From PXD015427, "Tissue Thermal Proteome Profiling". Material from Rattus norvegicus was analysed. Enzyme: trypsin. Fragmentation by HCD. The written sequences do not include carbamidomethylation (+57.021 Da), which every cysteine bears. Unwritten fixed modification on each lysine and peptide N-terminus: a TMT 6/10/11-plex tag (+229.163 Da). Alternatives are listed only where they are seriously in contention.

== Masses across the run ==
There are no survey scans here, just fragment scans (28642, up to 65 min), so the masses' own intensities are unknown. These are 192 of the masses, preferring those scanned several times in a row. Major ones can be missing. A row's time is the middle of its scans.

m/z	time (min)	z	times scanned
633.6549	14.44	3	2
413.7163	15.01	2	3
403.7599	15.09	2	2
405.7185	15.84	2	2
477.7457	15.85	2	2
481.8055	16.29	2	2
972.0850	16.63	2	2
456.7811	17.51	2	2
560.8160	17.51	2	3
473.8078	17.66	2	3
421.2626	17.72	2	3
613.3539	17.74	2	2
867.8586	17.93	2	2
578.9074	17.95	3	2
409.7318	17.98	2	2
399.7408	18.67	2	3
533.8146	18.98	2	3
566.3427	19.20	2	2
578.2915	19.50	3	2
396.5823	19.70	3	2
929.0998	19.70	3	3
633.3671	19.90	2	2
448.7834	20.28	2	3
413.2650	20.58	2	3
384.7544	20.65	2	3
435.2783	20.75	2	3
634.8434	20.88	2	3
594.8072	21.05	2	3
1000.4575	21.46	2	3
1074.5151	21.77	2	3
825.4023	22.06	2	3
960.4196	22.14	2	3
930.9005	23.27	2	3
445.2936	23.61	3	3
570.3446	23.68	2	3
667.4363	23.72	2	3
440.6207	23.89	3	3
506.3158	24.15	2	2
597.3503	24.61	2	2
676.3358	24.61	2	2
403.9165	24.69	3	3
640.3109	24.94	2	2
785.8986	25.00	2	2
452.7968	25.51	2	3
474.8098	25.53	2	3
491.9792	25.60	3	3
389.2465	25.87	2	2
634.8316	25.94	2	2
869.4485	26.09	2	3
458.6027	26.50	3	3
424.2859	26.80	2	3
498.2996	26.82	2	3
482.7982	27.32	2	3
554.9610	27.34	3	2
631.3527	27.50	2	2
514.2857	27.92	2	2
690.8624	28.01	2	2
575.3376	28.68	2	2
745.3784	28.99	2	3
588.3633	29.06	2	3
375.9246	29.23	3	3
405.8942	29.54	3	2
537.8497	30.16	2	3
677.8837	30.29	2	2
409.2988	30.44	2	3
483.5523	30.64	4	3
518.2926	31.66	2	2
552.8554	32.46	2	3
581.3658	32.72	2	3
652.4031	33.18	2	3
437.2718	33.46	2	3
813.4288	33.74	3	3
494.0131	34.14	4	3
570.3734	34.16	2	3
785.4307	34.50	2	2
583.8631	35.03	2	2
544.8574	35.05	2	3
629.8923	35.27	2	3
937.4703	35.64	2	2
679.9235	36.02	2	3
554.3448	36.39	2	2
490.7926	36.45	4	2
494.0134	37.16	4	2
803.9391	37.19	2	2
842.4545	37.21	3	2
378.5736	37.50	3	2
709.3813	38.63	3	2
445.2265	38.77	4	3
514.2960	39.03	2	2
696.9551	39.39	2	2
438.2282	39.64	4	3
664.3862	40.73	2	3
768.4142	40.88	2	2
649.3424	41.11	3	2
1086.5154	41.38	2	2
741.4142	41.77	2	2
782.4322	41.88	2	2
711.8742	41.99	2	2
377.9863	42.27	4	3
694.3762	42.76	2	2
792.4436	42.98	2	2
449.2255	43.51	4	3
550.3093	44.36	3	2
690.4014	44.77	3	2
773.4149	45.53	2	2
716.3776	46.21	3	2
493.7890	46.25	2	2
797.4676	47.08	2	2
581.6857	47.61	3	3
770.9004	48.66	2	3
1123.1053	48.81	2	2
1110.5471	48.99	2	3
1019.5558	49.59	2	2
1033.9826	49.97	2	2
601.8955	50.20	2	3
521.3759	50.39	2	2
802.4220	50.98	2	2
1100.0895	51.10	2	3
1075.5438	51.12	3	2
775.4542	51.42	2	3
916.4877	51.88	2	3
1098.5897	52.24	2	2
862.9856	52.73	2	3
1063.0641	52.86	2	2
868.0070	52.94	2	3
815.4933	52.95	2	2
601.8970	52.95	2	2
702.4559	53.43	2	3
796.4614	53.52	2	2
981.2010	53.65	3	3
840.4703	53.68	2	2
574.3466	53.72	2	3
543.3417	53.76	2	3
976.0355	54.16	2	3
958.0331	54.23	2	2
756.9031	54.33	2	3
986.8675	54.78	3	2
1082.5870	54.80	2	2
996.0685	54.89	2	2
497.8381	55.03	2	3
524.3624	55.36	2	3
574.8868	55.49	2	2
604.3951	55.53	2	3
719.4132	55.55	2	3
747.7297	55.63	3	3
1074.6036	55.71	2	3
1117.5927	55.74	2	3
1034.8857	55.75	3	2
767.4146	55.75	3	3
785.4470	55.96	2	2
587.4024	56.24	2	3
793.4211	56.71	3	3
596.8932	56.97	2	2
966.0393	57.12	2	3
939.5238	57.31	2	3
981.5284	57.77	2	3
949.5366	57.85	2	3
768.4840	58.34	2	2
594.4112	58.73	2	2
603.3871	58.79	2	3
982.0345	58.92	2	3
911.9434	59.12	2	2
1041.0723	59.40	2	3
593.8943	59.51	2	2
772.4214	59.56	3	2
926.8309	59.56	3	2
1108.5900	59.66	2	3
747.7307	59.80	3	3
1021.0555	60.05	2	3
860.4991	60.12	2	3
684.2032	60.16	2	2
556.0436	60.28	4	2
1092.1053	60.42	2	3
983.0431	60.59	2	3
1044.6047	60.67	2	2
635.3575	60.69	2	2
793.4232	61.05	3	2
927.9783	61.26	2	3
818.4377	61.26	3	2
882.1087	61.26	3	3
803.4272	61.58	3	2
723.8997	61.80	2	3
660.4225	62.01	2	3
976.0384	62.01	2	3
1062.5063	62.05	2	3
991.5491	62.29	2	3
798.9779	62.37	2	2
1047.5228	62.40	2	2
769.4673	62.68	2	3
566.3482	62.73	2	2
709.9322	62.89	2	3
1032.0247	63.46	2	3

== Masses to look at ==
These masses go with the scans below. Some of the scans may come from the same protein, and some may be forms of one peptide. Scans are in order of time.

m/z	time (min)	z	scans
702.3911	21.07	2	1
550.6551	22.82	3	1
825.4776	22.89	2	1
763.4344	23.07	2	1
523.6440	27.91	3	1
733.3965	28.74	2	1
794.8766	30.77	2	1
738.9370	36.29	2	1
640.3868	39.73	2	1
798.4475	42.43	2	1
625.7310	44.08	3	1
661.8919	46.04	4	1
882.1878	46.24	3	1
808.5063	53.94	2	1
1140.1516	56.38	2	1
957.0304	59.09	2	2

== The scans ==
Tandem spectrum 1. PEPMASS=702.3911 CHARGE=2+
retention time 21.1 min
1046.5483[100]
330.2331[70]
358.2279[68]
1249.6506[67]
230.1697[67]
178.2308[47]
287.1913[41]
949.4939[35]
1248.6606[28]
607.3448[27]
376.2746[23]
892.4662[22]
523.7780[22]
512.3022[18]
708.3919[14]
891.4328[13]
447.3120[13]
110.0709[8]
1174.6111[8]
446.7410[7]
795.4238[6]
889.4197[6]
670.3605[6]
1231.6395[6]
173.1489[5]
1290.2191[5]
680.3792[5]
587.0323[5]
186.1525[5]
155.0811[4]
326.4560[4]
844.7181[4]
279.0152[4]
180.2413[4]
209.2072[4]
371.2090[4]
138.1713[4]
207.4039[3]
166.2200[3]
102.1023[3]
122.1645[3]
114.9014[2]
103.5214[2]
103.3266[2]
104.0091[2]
Suggested sequence: GAPGPSTCAK
Est. probability: 0.99
Protein: A-kinase anchor protein 4 (Akap4, O35774)
Fragment ions:
PG internal: 155.0811
whole tag: 230.1697
b1: 287.1913
a2: 330.2331
b2: 358.2279
y1: 376.2746
y6++: 446.7410
y2: 447.3120
b4: 512.3022
y8++: 523.7780
y3: 607.3448
y4: 708.3919
y5: 795.4238
y6: 892.4662
y7: 949.4939
y8: 1046.5483

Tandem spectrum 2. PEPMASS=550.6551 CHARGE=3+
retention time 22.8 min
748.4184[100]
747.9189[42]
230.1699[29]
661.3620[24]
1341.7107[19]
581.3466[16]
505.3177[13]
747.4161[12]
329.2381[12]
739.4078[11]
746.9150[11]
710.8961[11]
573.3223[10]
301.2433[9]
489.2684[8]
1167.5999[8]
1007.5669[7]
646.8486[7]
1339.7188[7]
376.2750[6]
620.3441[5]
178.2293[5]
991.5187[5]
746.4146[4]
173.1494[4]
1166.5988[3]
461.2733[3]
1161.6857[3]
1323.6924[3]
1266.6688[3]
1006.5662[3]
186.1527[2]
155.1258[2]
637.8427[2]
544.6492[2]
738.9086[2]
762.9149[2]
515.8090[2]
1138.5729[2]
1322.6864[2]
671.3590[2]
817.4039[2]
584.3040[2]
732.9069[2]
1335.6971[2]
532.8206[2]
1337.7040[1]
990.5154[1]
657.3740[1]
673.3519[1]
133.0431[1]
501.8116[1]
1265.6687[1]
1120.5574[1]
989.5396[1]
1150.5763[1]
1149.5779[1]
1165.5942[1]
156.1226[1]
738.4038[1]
Suggested sequence: VCPSKDEK
Est. probability: 0.99
Protein: A-kinase anchor protein 4 (Akap4, O35774)
Fragment ions:
C(cam) immonium: 133.0431
whole tag: 230.1699
a1: 301.2433
b1: 329.2381
y1: 376.2750
a2: 461.2733
b2: 489.2684
y2: 505.3177
b5++: 515.8090
y5++: 532.8206
precursor-H2O+++: 544.6492
b6++: 573.3223
y6++: 581.3466
y3: 620.3441
b7++: 637.8427
PSKD internal: 657.3740
y7++: 661.3620
b4: 673.3519
y6: 1161.6857

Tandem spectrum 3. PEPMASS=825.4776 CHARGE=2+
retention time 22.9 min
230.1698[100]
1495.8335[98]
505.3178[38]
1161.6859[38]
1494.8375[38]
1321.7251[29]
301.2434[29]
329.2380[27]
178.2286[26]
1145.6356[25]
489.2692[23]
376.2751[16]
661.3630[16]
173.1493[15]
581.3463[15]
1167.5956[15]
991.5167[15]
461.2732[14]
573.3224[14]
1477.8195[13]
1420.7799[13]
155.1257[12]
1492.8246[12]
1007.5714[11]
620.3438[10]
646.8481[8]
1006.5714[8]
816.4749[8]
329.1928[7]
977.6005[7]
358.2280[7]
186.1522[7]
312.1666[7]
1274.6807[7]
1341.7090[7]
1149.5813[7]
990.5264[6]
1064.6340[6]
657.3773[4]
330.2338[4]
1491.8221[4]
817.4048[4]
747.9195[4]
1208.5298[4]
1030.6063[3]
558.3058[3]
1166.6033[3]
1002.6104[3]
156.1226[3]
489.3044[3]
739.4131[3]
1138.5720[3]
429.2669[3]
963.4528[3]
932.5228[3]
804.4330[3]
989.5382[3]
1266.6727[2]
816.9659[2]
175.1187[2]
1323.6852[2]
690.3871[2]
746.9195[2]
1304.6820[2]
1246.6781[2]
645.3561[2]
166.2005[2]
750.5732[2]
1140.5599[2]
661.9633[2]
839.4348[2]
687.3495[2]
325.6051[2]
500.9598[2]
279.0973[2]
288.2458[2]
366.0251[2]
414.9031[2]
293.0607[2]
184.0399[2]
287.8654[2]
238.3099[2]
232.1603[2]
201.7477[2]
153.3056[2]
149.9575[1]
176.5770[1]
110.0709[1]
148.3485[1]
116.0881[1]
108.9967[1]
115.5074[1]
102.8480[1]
The same neutral mass as scan 2, in a different charge state and at about the same time. The peaks in common include scan 2's b2, b6++, y1, y2, y3, y6, y6++ and y7++.
Suggested sequence: VCPSKDEK
Est. probability: 0.99
Protein: A-kinase anchor protein 4 (Akap4, O35774)
Fragment ions:
whole tag: 230.1698
a1: 301.2434
b1: 329.2380
y1: 376.2751
a2: 461.2732
b2: 489.2692
y4++: 489.3044
y2: 505.3178
b6++: 573.3224
y6++: 581.3463
y3: 620.3438
PSKD internal: 657.3773
y7++: 661.3630
precursor-H2O++: 816.4749
precursor-NH3++: 816.9659
y4: 977.6005
a5: 1002.6104
b5: 1030.6063
y5: 1064.6340
b6: 1145.6356
y6: 1161.6859
a7: 1246.6781
b7: 1274.6807
y7-NH3: 1304.6820
y7: 1321.7251

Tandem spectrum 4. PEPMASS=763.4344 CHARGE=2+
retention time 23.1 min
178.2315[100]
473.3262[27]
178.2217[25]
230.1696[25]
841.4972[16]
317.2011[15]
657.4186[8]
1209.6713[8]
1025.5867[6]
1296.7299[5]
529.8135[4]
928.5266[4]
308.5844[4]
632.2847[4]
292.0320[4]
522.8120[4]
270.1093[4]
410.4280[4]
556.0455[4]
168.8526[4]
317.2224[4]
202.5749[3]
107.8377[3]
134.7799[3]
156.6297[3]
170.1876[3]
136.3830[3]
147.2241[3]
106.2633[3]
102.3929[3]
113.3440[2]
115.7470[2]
Suggested sequence: SPSPSPSPSPK
Est. probability: 0.99
Protein: Receptor (chemosensory) transporter protein 4 (Rtp4, A0ABK0KWB4)
Fragment ions:
whole tag: 230.1696
b1: 317.2011
y2: 473.3262
y4: 657.4186
y6: 841.4972
y7: 928.5266
y8: 1025.5867
y10: 1209.6713

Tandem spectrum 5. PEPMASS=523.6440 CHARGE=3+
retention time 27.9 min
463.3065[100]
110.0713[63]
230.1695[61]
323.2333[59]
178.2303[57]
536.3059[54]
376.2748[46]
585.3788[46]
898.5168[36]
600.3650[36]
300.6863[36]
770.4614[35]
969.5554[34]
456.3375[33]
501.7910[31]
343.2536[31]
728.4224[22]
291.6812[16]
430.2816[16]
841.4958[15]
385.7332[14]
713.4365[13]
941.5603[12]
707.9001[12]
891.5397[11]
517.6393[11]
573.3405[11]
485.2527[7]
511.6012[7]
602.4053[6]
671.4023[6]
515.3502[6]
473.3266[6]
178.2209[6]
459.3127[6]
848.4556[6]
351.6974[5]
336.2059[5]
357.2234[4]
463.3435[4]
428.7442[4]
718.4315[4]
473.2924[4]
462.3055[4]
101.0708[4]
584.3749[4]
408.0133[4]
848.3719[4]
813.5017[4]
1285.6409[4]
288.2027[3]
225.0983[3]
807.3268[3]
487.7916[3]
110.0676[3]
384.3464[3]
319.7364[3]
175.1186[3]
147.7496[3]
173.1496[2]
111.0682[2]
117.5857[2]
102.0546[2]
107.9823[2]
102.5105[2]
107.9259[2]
Suggested sequence: LLEQGAGAHSK
Est. probability: 0.99
Protein: Hamartin (Tsc1, Q9Z136)
Fragment ions:
Q immonium: 101.0708
E immonium: 102.0546
H immonium: 110.0713
HS internal: 225.0983
whole tag: 230.1695
y3-H2O++: 291.6812
y3++: 300.6863
y4++: 336.2059
b1: 343.2536
y1: 376.2748
y7++: 428.7442
b2: 456.3375
y2: 463.3065
precursor-H2O+++: 517.6393
b3: 585.3788
y3: 600.3650
y4: 671.4023
b4: 713.4365
y5: 728.4224
b5: 770.4614
a6: 813.5017
b6: 841.4958
b7: 898.5168
a8: 941.5603
b8: 969.5554

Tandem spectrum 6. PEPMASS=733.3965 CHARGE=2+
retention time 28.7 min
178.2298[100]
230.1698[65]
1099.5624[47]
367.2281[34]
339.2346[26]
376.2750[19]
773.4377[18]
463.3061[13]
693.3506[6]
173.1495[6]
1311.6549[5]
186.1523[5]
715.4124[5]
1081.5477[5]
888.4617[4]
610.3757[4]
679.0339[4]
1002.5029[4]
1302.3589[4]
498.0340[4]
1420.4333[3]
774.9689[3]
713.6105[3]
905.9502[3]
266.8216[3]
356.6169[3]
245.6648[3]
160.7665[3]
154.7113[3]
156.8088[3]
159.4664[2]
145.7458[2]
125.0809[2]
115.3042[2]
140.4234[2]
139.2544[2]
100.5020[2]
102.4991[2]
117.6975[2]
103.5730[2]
Suggested sequence: HPNDYFSK
Est. probability: 0.99
Protein: [Pyruvate dehydrogenase [acetyl-transferring]]-phosphatase 1, mitochondrial (Pdp1, O88483)
Fragment ions:
whole tag: 230.1698
a1: 339.2346
b1: 367.2281
y1: 376.2750
y2: 463.3061
y3: 610.3757
b4: 693.3506
y4: 773.4377
y5: 888.4617
y6: 1002.5029
y7-H2O: 1081.5477
y7: 1099.5624

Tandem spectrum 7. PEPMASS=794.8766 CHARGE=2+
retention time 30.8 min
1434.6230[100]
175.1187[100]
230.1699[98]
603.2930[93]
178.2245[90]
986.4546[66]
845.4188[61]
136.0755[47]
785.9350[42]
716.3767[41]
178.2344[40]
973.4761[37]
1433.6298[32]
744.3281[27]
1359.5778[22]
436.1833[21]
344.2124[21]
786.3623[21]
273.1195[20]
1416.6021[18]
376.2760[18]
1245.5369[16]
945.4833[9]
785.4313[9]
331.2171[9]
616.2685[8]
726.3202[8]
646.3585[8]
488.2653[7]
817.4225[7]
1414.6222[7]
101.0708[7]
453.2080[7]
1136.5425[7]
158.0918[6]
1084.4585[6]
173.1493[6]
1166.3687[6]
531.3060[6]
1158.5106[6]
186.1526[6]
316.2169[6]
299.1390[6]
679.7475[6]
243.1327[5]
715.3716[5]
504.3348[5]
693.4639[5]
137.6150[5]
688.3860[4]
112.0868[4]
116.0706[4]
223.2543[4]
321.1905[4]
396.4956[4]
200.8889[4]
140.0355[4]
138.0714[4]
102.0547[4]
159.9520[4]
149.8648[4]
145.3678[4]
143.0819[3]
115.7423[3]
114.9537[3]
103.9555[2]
Suggested sequence: NSGDLEQYYDR
Est. probability: 0.99
Protein: Adenylate kinase 8 (Ak8, Q68FP8)
Fragment ions:
Q immonium: 101.0708
E immonium: 102.0547
R-NH3 immonium: 112.0868
Y immonium: 136.0755
y1-NH3: 158.0918
y1: 175.1187
whole tag: 230.1699
LE internal: 243.1327
y2-NH3: 273.1195
a1: 316.2169
b1: 344.2124
y3-NH3: 436.1833
y3: 453.2080
b3: 488.2653
b4: 603.2930
y4: 616.2685
a5: 688.3860
b5: 716.3767
y5-H2O: 726.3202
y5: 744.3281
precursor-NH3++: 786.3623
a6: 817.4225
b6: 845.4188
a7: 945.4833
b7: 973.4761
y7: 986.4546
y8-NH3: 1084.4585
b8: 1136.5425
y9: 1158.5106
y10: 1245.5369
b10: 1414.6222

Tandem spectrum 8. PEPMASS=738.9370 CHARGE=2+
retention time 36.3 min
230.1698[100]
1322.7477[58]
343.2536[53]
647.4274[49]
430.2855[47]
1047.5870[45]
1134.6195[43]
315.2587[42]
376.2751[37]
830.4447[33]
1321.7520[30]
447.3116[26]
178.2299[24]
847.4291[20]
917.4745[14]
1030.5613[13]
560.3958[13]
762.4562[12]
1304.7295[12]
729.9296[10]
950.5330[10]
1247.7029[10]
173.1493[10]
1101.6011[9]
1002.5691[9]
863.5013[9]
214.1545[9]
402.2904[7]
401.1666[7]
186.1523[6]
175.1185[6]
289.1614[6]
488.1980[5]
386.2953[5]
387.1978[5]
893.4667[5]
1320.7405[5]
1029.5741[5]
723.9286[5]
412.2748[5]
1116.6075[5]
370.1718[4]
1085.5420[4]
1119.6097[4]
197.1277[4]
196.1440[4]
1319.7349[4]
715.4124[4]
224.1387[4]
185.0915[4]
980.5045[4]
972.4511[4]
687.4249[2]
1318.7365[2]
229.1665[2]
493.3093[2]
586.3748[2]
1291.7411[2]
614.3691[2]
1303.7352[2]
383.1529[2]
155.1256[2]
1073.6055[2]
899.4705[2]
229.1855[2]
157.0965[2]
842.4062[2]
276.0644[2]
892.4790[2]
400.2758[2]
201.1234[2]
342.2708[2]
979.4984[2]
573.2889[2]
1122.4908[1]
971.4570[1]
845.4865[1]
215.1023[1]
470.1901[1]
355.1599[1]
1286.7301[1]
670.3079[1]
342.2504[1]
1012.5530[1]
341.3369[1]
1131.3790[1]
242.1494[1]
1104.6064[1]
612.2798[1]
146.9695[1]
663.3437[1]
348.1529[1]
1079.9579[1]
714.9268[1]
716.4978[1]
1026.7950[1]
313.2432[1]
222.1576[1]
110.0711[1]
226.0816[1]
Suggested sequence: ISPSTDSLAK
Est. probability: 0.99
Protein: A-kinase anchor protein 4 (Akap4, O35774)
Fragment ions:
SP-CO internal: 157.0965
SP internal: 185.0915
SL internal: 201.1234
whole tag: 230.1698
a1: 315.2587
b1: 343.2536
y1: 376.2751
PSTD internal: 401.1666
a2: 402.2904
b2-H2O: 412.2748
b2: 430.2855
y2: 447.3116
PSTDS internal: 488.1980
y3: 560.3958
a4: 586.3748
b4: 614.3691
y4: 647.4274
a5: 687.4249
b5: 715.4124
precursor-H2O++: 729.9296
y5: 762.4562
b6: 830.4447
y6-H2O: 845.4865
y6: 863.5013
b7-H2O: 899.4705
b7: 917.4745
y7: 950.5330
a8: 1002.5691
b8-H2O: 1012.5530
y8-H2O: 1029.5741
b8: 1030.5613
y8: 1047.5870
a9: 1073.6055
b9: 1101.6011
y9-H2O: 1116.6075
y9: 1134.6195

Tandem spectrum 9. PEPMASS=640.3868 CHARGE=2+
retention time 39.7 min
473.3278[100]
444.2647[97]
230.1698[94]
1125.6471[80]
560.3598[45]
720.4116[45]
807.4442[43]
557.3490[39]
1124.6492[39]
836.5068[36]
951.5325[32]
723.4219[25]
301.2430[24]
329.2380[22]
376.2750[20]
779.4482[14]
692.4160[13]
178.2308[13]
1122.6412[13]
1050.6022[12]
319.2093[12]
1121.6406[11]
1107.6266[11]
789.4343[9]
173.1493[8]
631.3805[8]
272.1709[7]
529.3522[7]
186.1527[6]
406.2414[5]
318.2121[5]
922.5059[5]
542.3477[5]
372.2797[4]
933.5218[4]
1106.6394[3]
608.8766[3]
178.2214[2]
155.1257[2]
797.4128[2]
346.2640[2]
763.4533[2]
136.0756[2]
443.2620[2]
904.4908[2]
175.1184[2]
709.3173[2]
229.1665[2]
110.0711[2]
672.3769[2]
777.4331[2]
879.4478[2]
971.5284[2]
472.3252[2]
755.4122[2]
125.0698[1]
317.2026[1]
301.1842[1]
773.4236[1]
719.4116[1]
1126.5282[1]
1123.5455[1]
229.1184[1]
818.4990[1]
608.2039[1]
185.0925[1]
Suggested sequence: VDLYSPK
Est. probability: 0.99
Protein: a variant or close relative of A-kinase anchor protein 4 (Akap4, O35774)
Fragment ions:
Y immonium: 136.0756
SP internal: 185.0925
DL internal: 229.1184
whole tag: 230.1698
a1: 301.2430
b1: 329.2380
y1: 376.2750
b2: 444.2647
y2: 473.3278
a3: 529.3522
y3-H2O: 542.3477
b3: 557.3490
y3: 560.3598
precursor-H2O++: 631.3805
a4: 692.4160
b4: 720.4116
y4: 723.4219
a5: 779.4482
b5-H2O: 789.4343
b5: 807.4442
y5-H2O: 818.4990
y5: 836.5068
b6: 904.4908
y6-H2O: 933.5218
y6: 951.5325

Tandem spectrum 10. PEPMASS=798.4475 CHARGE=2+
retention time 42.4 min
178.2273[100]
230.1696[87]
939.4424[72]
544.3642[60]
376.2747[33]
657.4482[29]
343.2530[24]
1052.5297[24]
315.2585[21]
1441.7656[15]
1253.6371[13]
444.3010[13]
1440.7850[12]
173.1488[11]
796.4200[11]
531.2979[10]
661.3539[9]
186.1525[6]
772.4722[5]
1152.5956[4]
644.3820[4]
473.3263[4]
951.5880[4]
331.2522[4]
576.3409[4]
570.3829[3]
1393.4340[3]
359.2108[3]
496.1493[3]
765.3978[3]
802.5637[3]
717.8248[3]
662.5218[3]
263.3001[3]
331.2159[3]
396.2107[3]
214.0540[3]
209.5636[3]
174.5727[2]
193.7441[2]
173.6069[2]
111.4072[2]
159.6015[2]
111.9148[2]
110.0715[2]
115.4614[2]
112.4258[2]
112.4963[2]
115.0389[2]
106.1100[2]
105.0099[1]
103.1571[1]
Suggested sequence: ITCGYDLPAK
Est. probability: 0.99
Protein: Mono-ADP ribosylhydrolase 2 (Macrod2, A0A8I5ZYG2)
Fragment ions:
whole tag: 230.1696
a1: 315.2585
b1: 343.2530
y1: 376.2747
b2: 444.3010
CGYD internal: 496.1493
y3: 544.3642
a3: 576.3409
y4: 657.4482
b4: 661.3539
y5: 772.4722
b6: 939.4424
b7: 1052.5297
y8: 1152.5956
y9: 1253.6371

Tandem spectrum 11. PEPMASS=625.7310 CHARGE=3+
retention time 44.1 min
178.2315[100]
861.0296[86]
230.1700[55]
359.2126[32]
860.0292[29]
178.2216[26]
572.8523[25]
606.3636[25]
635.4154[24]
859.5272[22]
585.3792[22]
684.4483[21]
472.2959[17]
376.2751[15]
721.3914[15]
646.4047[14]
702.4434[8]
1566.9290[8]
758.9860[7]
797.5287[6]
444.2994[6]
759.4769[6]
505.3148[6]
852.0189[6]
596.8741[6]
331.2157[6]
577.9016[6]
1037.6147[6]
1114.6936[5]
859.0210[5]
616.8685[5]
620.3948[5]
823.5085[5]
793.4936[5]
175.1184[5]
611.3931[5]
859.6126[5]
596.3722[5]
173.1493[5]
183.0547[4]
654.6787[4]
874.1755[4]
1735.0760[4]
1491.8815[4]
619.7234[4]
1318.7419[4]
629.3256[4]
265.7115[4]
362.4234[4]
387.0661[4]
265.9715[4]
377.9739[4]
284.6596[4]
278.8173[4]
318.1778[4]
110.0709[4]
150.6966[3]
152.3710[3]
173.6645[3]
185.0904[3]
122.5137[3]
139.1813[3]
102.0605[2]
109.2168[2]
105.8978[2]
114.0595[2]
Suggested sequence: EIIVIKDTEK
Est. probability: 0.99
Protein: A-kinase anchor protein 4 (Akap4, O35774)
Fragment ions:
whole tag: 230.1700
a1: 331.2157
b1: 359.2126
y1: 376.2751
a2: 444.2994
b2: 472.2959
y2: 505.3148
b6++: 577.9016
b3: 585.3792
y6++: 596.3722
y6++ isotope: 596.8741
y3: 606.3636
precursor-H2O+++: 619.7234
b7++: 635.4154
b4: 684.4483
y8++: 702.4434
y4: 721.3914
y9++: 758.9860
b5: 797.5287

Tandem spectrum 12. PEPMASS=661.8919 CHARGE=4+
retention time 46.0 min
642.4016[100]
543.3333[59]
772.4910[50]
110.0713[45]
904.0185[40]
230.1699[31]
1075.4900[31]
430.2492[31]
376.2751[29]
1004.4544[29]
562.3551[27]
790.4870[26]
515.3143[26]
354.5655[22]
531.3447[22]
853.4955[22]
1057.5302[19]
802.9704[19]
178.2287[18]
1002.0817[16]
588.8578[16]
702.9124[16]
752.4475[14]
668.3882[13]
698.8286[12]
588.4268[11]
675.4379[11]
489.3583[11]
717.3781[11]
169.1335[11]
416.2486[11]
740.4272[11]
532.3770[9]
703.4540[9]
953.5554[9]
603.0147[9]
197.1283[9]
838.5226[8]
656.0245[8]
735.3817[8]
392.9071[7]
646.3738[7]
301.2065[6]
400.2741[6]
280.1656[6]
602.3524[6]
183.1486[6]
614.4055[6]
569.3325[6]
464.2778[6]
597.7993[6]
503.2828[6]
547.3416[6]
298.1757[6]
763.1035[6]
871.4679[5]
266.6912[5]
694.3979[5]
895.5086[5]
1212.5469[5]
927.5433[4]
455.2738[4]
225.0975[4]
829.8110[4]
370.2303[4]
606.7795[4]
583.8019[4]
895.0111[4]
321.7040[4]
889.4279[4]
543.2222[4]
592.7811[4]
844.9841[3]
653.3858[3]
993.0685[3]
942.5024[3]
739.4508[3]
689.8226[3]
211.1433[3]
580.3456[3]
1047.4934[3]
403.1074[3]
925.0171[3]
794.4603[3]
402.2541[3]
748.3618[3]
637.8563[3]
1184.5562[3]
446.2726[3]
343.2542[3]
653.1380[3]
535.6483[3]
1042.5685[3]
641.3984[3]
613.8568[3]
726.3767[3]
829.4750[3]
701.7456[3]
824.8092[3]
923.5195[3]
Suggested sequence: AEIVPVTTTVLDDKGDRK
Est. probability: 0.99
Protein: 3-ketoacyl-CoA thiolase A, peroxisomal (Acaa1a, P21775) (or a close relative)
Fragment ions:
VP-CO internal: 169.1335
VP internal: 197.1283
whole tag: 230.1699
y2++: 266.6912
PVT-H2O internal: 280.1656
PVT internal: 298.1757
b1: 301.2065
y5+++: 354.5655
y1: 376.2751
y6+++: 392.9071
a2: 402.2541
b2: 430.2492
y5++: 531.3447
y2: 532.3770
y10+++: 535.6483
b3: 543.3333
y11+++: 569.3325
y6-NH3++: 580.3456
y6++: 588.8578
y12+++: 603.0147
a4: 614.4055
y7-NH3++: 637.8563
b4: 642.4016
y7++: 646.3738
y14+++: 668.3882
y8-NH3++: 694.3979
y8++: 702.9124
b5: 739.4508
y9++: 752.4475
y10-NH3++: 794.4603
y10++: 802.9704
b6: 838.5226
y11-NH3++: 844.9841
y11++: 853.4955
y12-H2O++: 895.0111
y12-NH3++: 895.5086
y12++: 904.0185
y13++: 953.5554
y14-H2O++: 993.0685
y14++: 1002.0817
Apparently also in the isolation window: WVPQMADHSDVLK, 3+, precursor 662.03. Ions: y2 489.3583, b2 515.3143, y3 588.4268, y4 703.4540, b4 740.4272, y5 790.4870, b5 871.4679, y6 927.5433, b6 942.5024, y7 1042.5685, b7 1057.5302

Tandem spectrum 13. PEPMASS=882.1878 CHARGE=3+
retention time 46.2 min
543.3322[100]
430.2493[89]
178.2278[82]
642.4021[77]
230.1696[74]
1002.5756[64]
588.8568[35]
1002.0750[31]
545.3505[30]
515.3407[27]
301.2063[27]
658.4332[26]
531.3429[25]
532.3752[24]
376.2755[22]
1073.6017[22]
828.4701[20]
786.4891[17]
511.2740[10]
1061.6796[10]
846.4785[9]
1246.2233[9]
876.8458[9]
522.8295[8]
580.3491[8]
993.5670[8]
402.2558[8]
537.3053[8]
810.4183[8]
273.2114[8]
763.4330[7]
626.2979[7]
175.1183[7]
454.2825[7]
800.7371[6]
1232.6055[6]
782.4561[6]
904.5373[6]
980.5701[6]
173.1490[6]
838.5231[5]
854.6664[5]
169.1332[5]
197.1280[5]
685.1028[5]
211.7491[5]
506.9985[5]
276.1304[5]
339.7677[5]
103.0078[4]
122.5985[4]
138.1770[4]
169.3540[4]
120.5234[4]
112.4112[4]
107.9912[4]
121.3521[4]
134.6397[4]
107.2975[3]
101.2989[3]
The same neutral mass as scan 12, in a different charge state and at about the same time. Shared peaks include scan 12's b3, b4, b6, y1, y2, y5++, y6++ and y14++.
Suggested sequence: AEIVPVTTTVLDDKGDRK
Est. probability: 0.99
Protein: 3-ketoacyl-CoA thiolase A, peroxisomal (Acaa1a, P21775) (or a close relative)
Fragment ions:
VP-CO internal: 169.1332
VP internal: 197.1280
whole tag: 230.1696
a1: 273.2114
b1: 301.2063
y1: 376.2755
a2: 402.2558
b2: 430.2493
a3: 515.3407
y5-NH3++: 522.8295
y5++: 531.3429
y2: 532.3752
b3: 543.3322
y6-NH3++: 580.3491
y6++: 588.8568
b4: 642.4021
b6: 838.5231
y14-NH3++: 993.5670
y14++: 1002.0750
y14++ isotope: 1002.5756
y5: 1061.6796

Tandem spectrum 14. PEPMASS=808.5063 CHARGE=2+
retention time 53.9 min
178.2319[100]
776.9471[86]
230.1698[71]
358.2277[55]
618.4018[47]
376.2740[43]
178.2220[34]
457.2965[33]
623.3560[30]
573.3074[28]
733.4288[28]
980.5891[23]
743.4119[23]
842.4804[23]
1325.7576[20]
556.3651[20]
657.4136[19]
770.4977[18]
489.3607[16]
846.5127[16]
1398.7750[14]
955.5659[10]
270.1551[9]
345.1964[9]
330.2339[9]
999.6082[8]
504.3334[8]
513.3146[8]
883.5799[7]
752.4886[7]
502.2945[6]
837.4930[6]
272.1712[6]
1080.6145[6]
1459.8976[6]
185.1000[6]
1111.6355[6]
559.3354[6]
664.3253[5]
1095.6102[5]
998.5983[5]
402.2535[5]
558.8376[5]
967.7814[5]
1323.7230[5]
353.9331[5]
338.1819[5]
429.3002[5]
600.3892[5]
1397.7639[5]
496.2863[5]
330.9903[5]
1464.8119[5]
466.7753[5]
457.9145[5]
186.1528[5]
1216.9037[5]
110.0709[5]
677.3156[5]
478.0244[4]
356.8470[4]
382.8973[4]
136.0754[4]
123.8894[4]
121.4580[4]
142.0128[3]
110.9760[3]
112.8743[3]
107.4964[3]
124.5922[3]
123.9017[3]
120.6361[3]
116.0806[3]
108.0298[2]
Suggested sequence: QVVTLLN[Deamidated]ELK
Est. probability: 0.99
Protein: 3-ketoacyl-CoA thiolase A, peroxisomal (Acaa1a, P21775) (or a close relative)
Fragment ions:
whole tag: 230.1698
a1: 330.2339
b1: 358.2277
y1: 376.2740
a2: 429.3002
b2: 457.2965
y2: 489.3607
b3: 556.3651
y3-H2O: 600.3892
y3: 618.4018
b4: 657.4136
y4: 733.4288
b5-H2O: 752.4886
b5: 770.4977
y5: 846.5127
b6: 883.5799
b7-H2O: 980.5891
b7: 998.5983

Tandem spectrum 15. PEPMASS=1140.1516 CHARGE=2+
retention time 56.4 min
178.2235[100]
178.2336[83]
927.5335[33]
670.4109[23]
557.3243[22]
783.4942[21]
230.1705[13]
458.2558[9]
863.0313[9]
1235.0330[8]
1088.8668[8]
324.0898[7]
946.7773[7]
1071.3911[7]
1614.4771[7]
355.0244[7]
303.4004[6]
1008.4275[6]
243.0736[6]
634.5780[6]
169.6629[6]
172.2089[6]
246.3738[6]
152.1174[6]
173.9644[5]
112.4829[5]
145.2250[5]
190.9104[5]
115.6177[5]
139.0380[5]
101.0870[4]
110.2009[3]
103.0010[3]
Suggested sequence: NNVLIVCVPNPPLDEK
Est. probability: 0.90
Protein: Nuclear pore complex protein Nup50 (Nup50, O08587)
Fragment ions:
whole tag: 230.1705
b2: 458.2558
b3: 557.3243
b4: 670.4109
b5: 783.4942
y6: 927.5335

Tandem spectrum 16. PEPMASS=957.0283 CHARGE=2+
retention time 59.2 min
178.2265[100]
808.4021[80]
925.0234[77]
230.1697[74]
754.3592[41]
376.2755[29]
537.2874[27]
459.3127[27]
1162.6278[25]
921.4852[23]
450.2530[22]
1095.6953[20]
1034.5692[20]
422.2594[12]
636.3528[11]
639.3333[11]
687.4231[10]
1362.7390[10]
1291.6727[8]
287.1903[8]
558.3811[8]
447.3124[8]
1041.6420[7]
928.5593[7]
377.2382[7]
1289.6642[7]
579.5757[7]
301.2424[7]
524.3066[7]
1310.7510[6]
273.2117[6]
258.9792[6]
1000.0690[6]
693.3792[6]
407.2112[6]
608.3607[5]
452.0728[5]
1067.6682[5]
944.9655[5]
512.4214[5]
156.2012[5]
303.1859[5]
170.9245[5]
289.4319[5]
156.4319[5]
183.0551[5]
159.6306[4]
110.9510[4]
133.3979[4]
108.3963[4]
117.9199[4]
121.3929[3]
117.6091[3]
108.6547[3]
Suggested sequence: GYSVGDLLQEVM[Oxidation]K
Est. probability: 0.99
Protein: A-kinase anchor protein 4 (Akap4, O35774)
Fragment ions:
whole tag: 230.1697
b1: 287.1903
y1: 376.2755
a2: 422.2594
b2: 450.2530
y2-CH4SO: 459.3127
b3: 537.2874
y3-CH4SO: 558.3811
a4: 608.3607
b4: 636.3528
y4-CH4SO: 687.4231
b5: 693.3792
b6: 808.4021
b7: 921.4852
precursor-CH4SO++: 925.0234
y6-CH4SO: 928.5593
b8: 1034.5692
y7-CH4SO: 1041.6420
b9: 1162.6278
b10: 1291.6727

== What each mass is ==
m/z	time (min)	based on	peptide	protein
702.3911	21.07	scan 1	GAPGPSTCAK	Akap4
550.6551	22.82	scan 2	VCPSKDEK	Akap4
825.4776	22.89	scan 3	VCPSKDEK	Akap4
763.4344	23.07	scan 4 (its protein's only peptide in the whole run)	SPSPSPSPSPK	Rtp4 (rests on one peptide)
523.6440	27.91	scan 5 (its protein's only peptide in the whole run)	LLEQGAGAHSK	Tsc1 (rests on one peptide)
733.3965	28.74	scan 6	HPNDYFSK	Pdp1
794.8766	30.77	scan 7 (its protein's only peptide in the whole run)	NSGDLEQYYDR	Ak8 (rests on one peptide)
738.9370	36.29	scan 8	ISPSTDSLAK	Akap4
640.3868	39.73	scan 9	VDLYSPK	a variant or close relative of Akap4
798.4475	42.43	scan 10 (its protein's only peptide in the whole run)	ITCGYDLPAK	Macrod2 (rests on one peptide)
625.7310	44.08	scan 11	EIIVIKDTEK	Akap4
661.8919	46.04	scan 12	AEIVPVTTTVLDDKGDRK	Acaa1a (or a close relative)
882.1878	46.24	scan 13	AEIVPVTTTVLDDKGDRK	Acaa1a (or a close relative)
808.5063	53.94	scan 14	QVVTLLN[Deamidated]ELK	Acaa1a (or a close relative)
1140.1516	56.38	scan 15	NNVLIVCVPNPPLDEK	Nup50
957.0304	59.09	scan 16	GYSVGDLLQEVM[Oxidation]K	Akap4

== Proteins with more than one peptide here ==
- Scans 1, 2, 3, 8, 9, 11 and 16: 6 peptides of A-kinase anchor protein 4 (Akap4, O35774) or of its close relatives.
- Scans 12, 13 and 14: 2 peptides of 3-ketoacyl-CoA thiolase A, peroxisomal (Acaa1a, P21775). These scans cover residues 231-248 and 396-405 of its 434 residues. Each could also come from a close relative.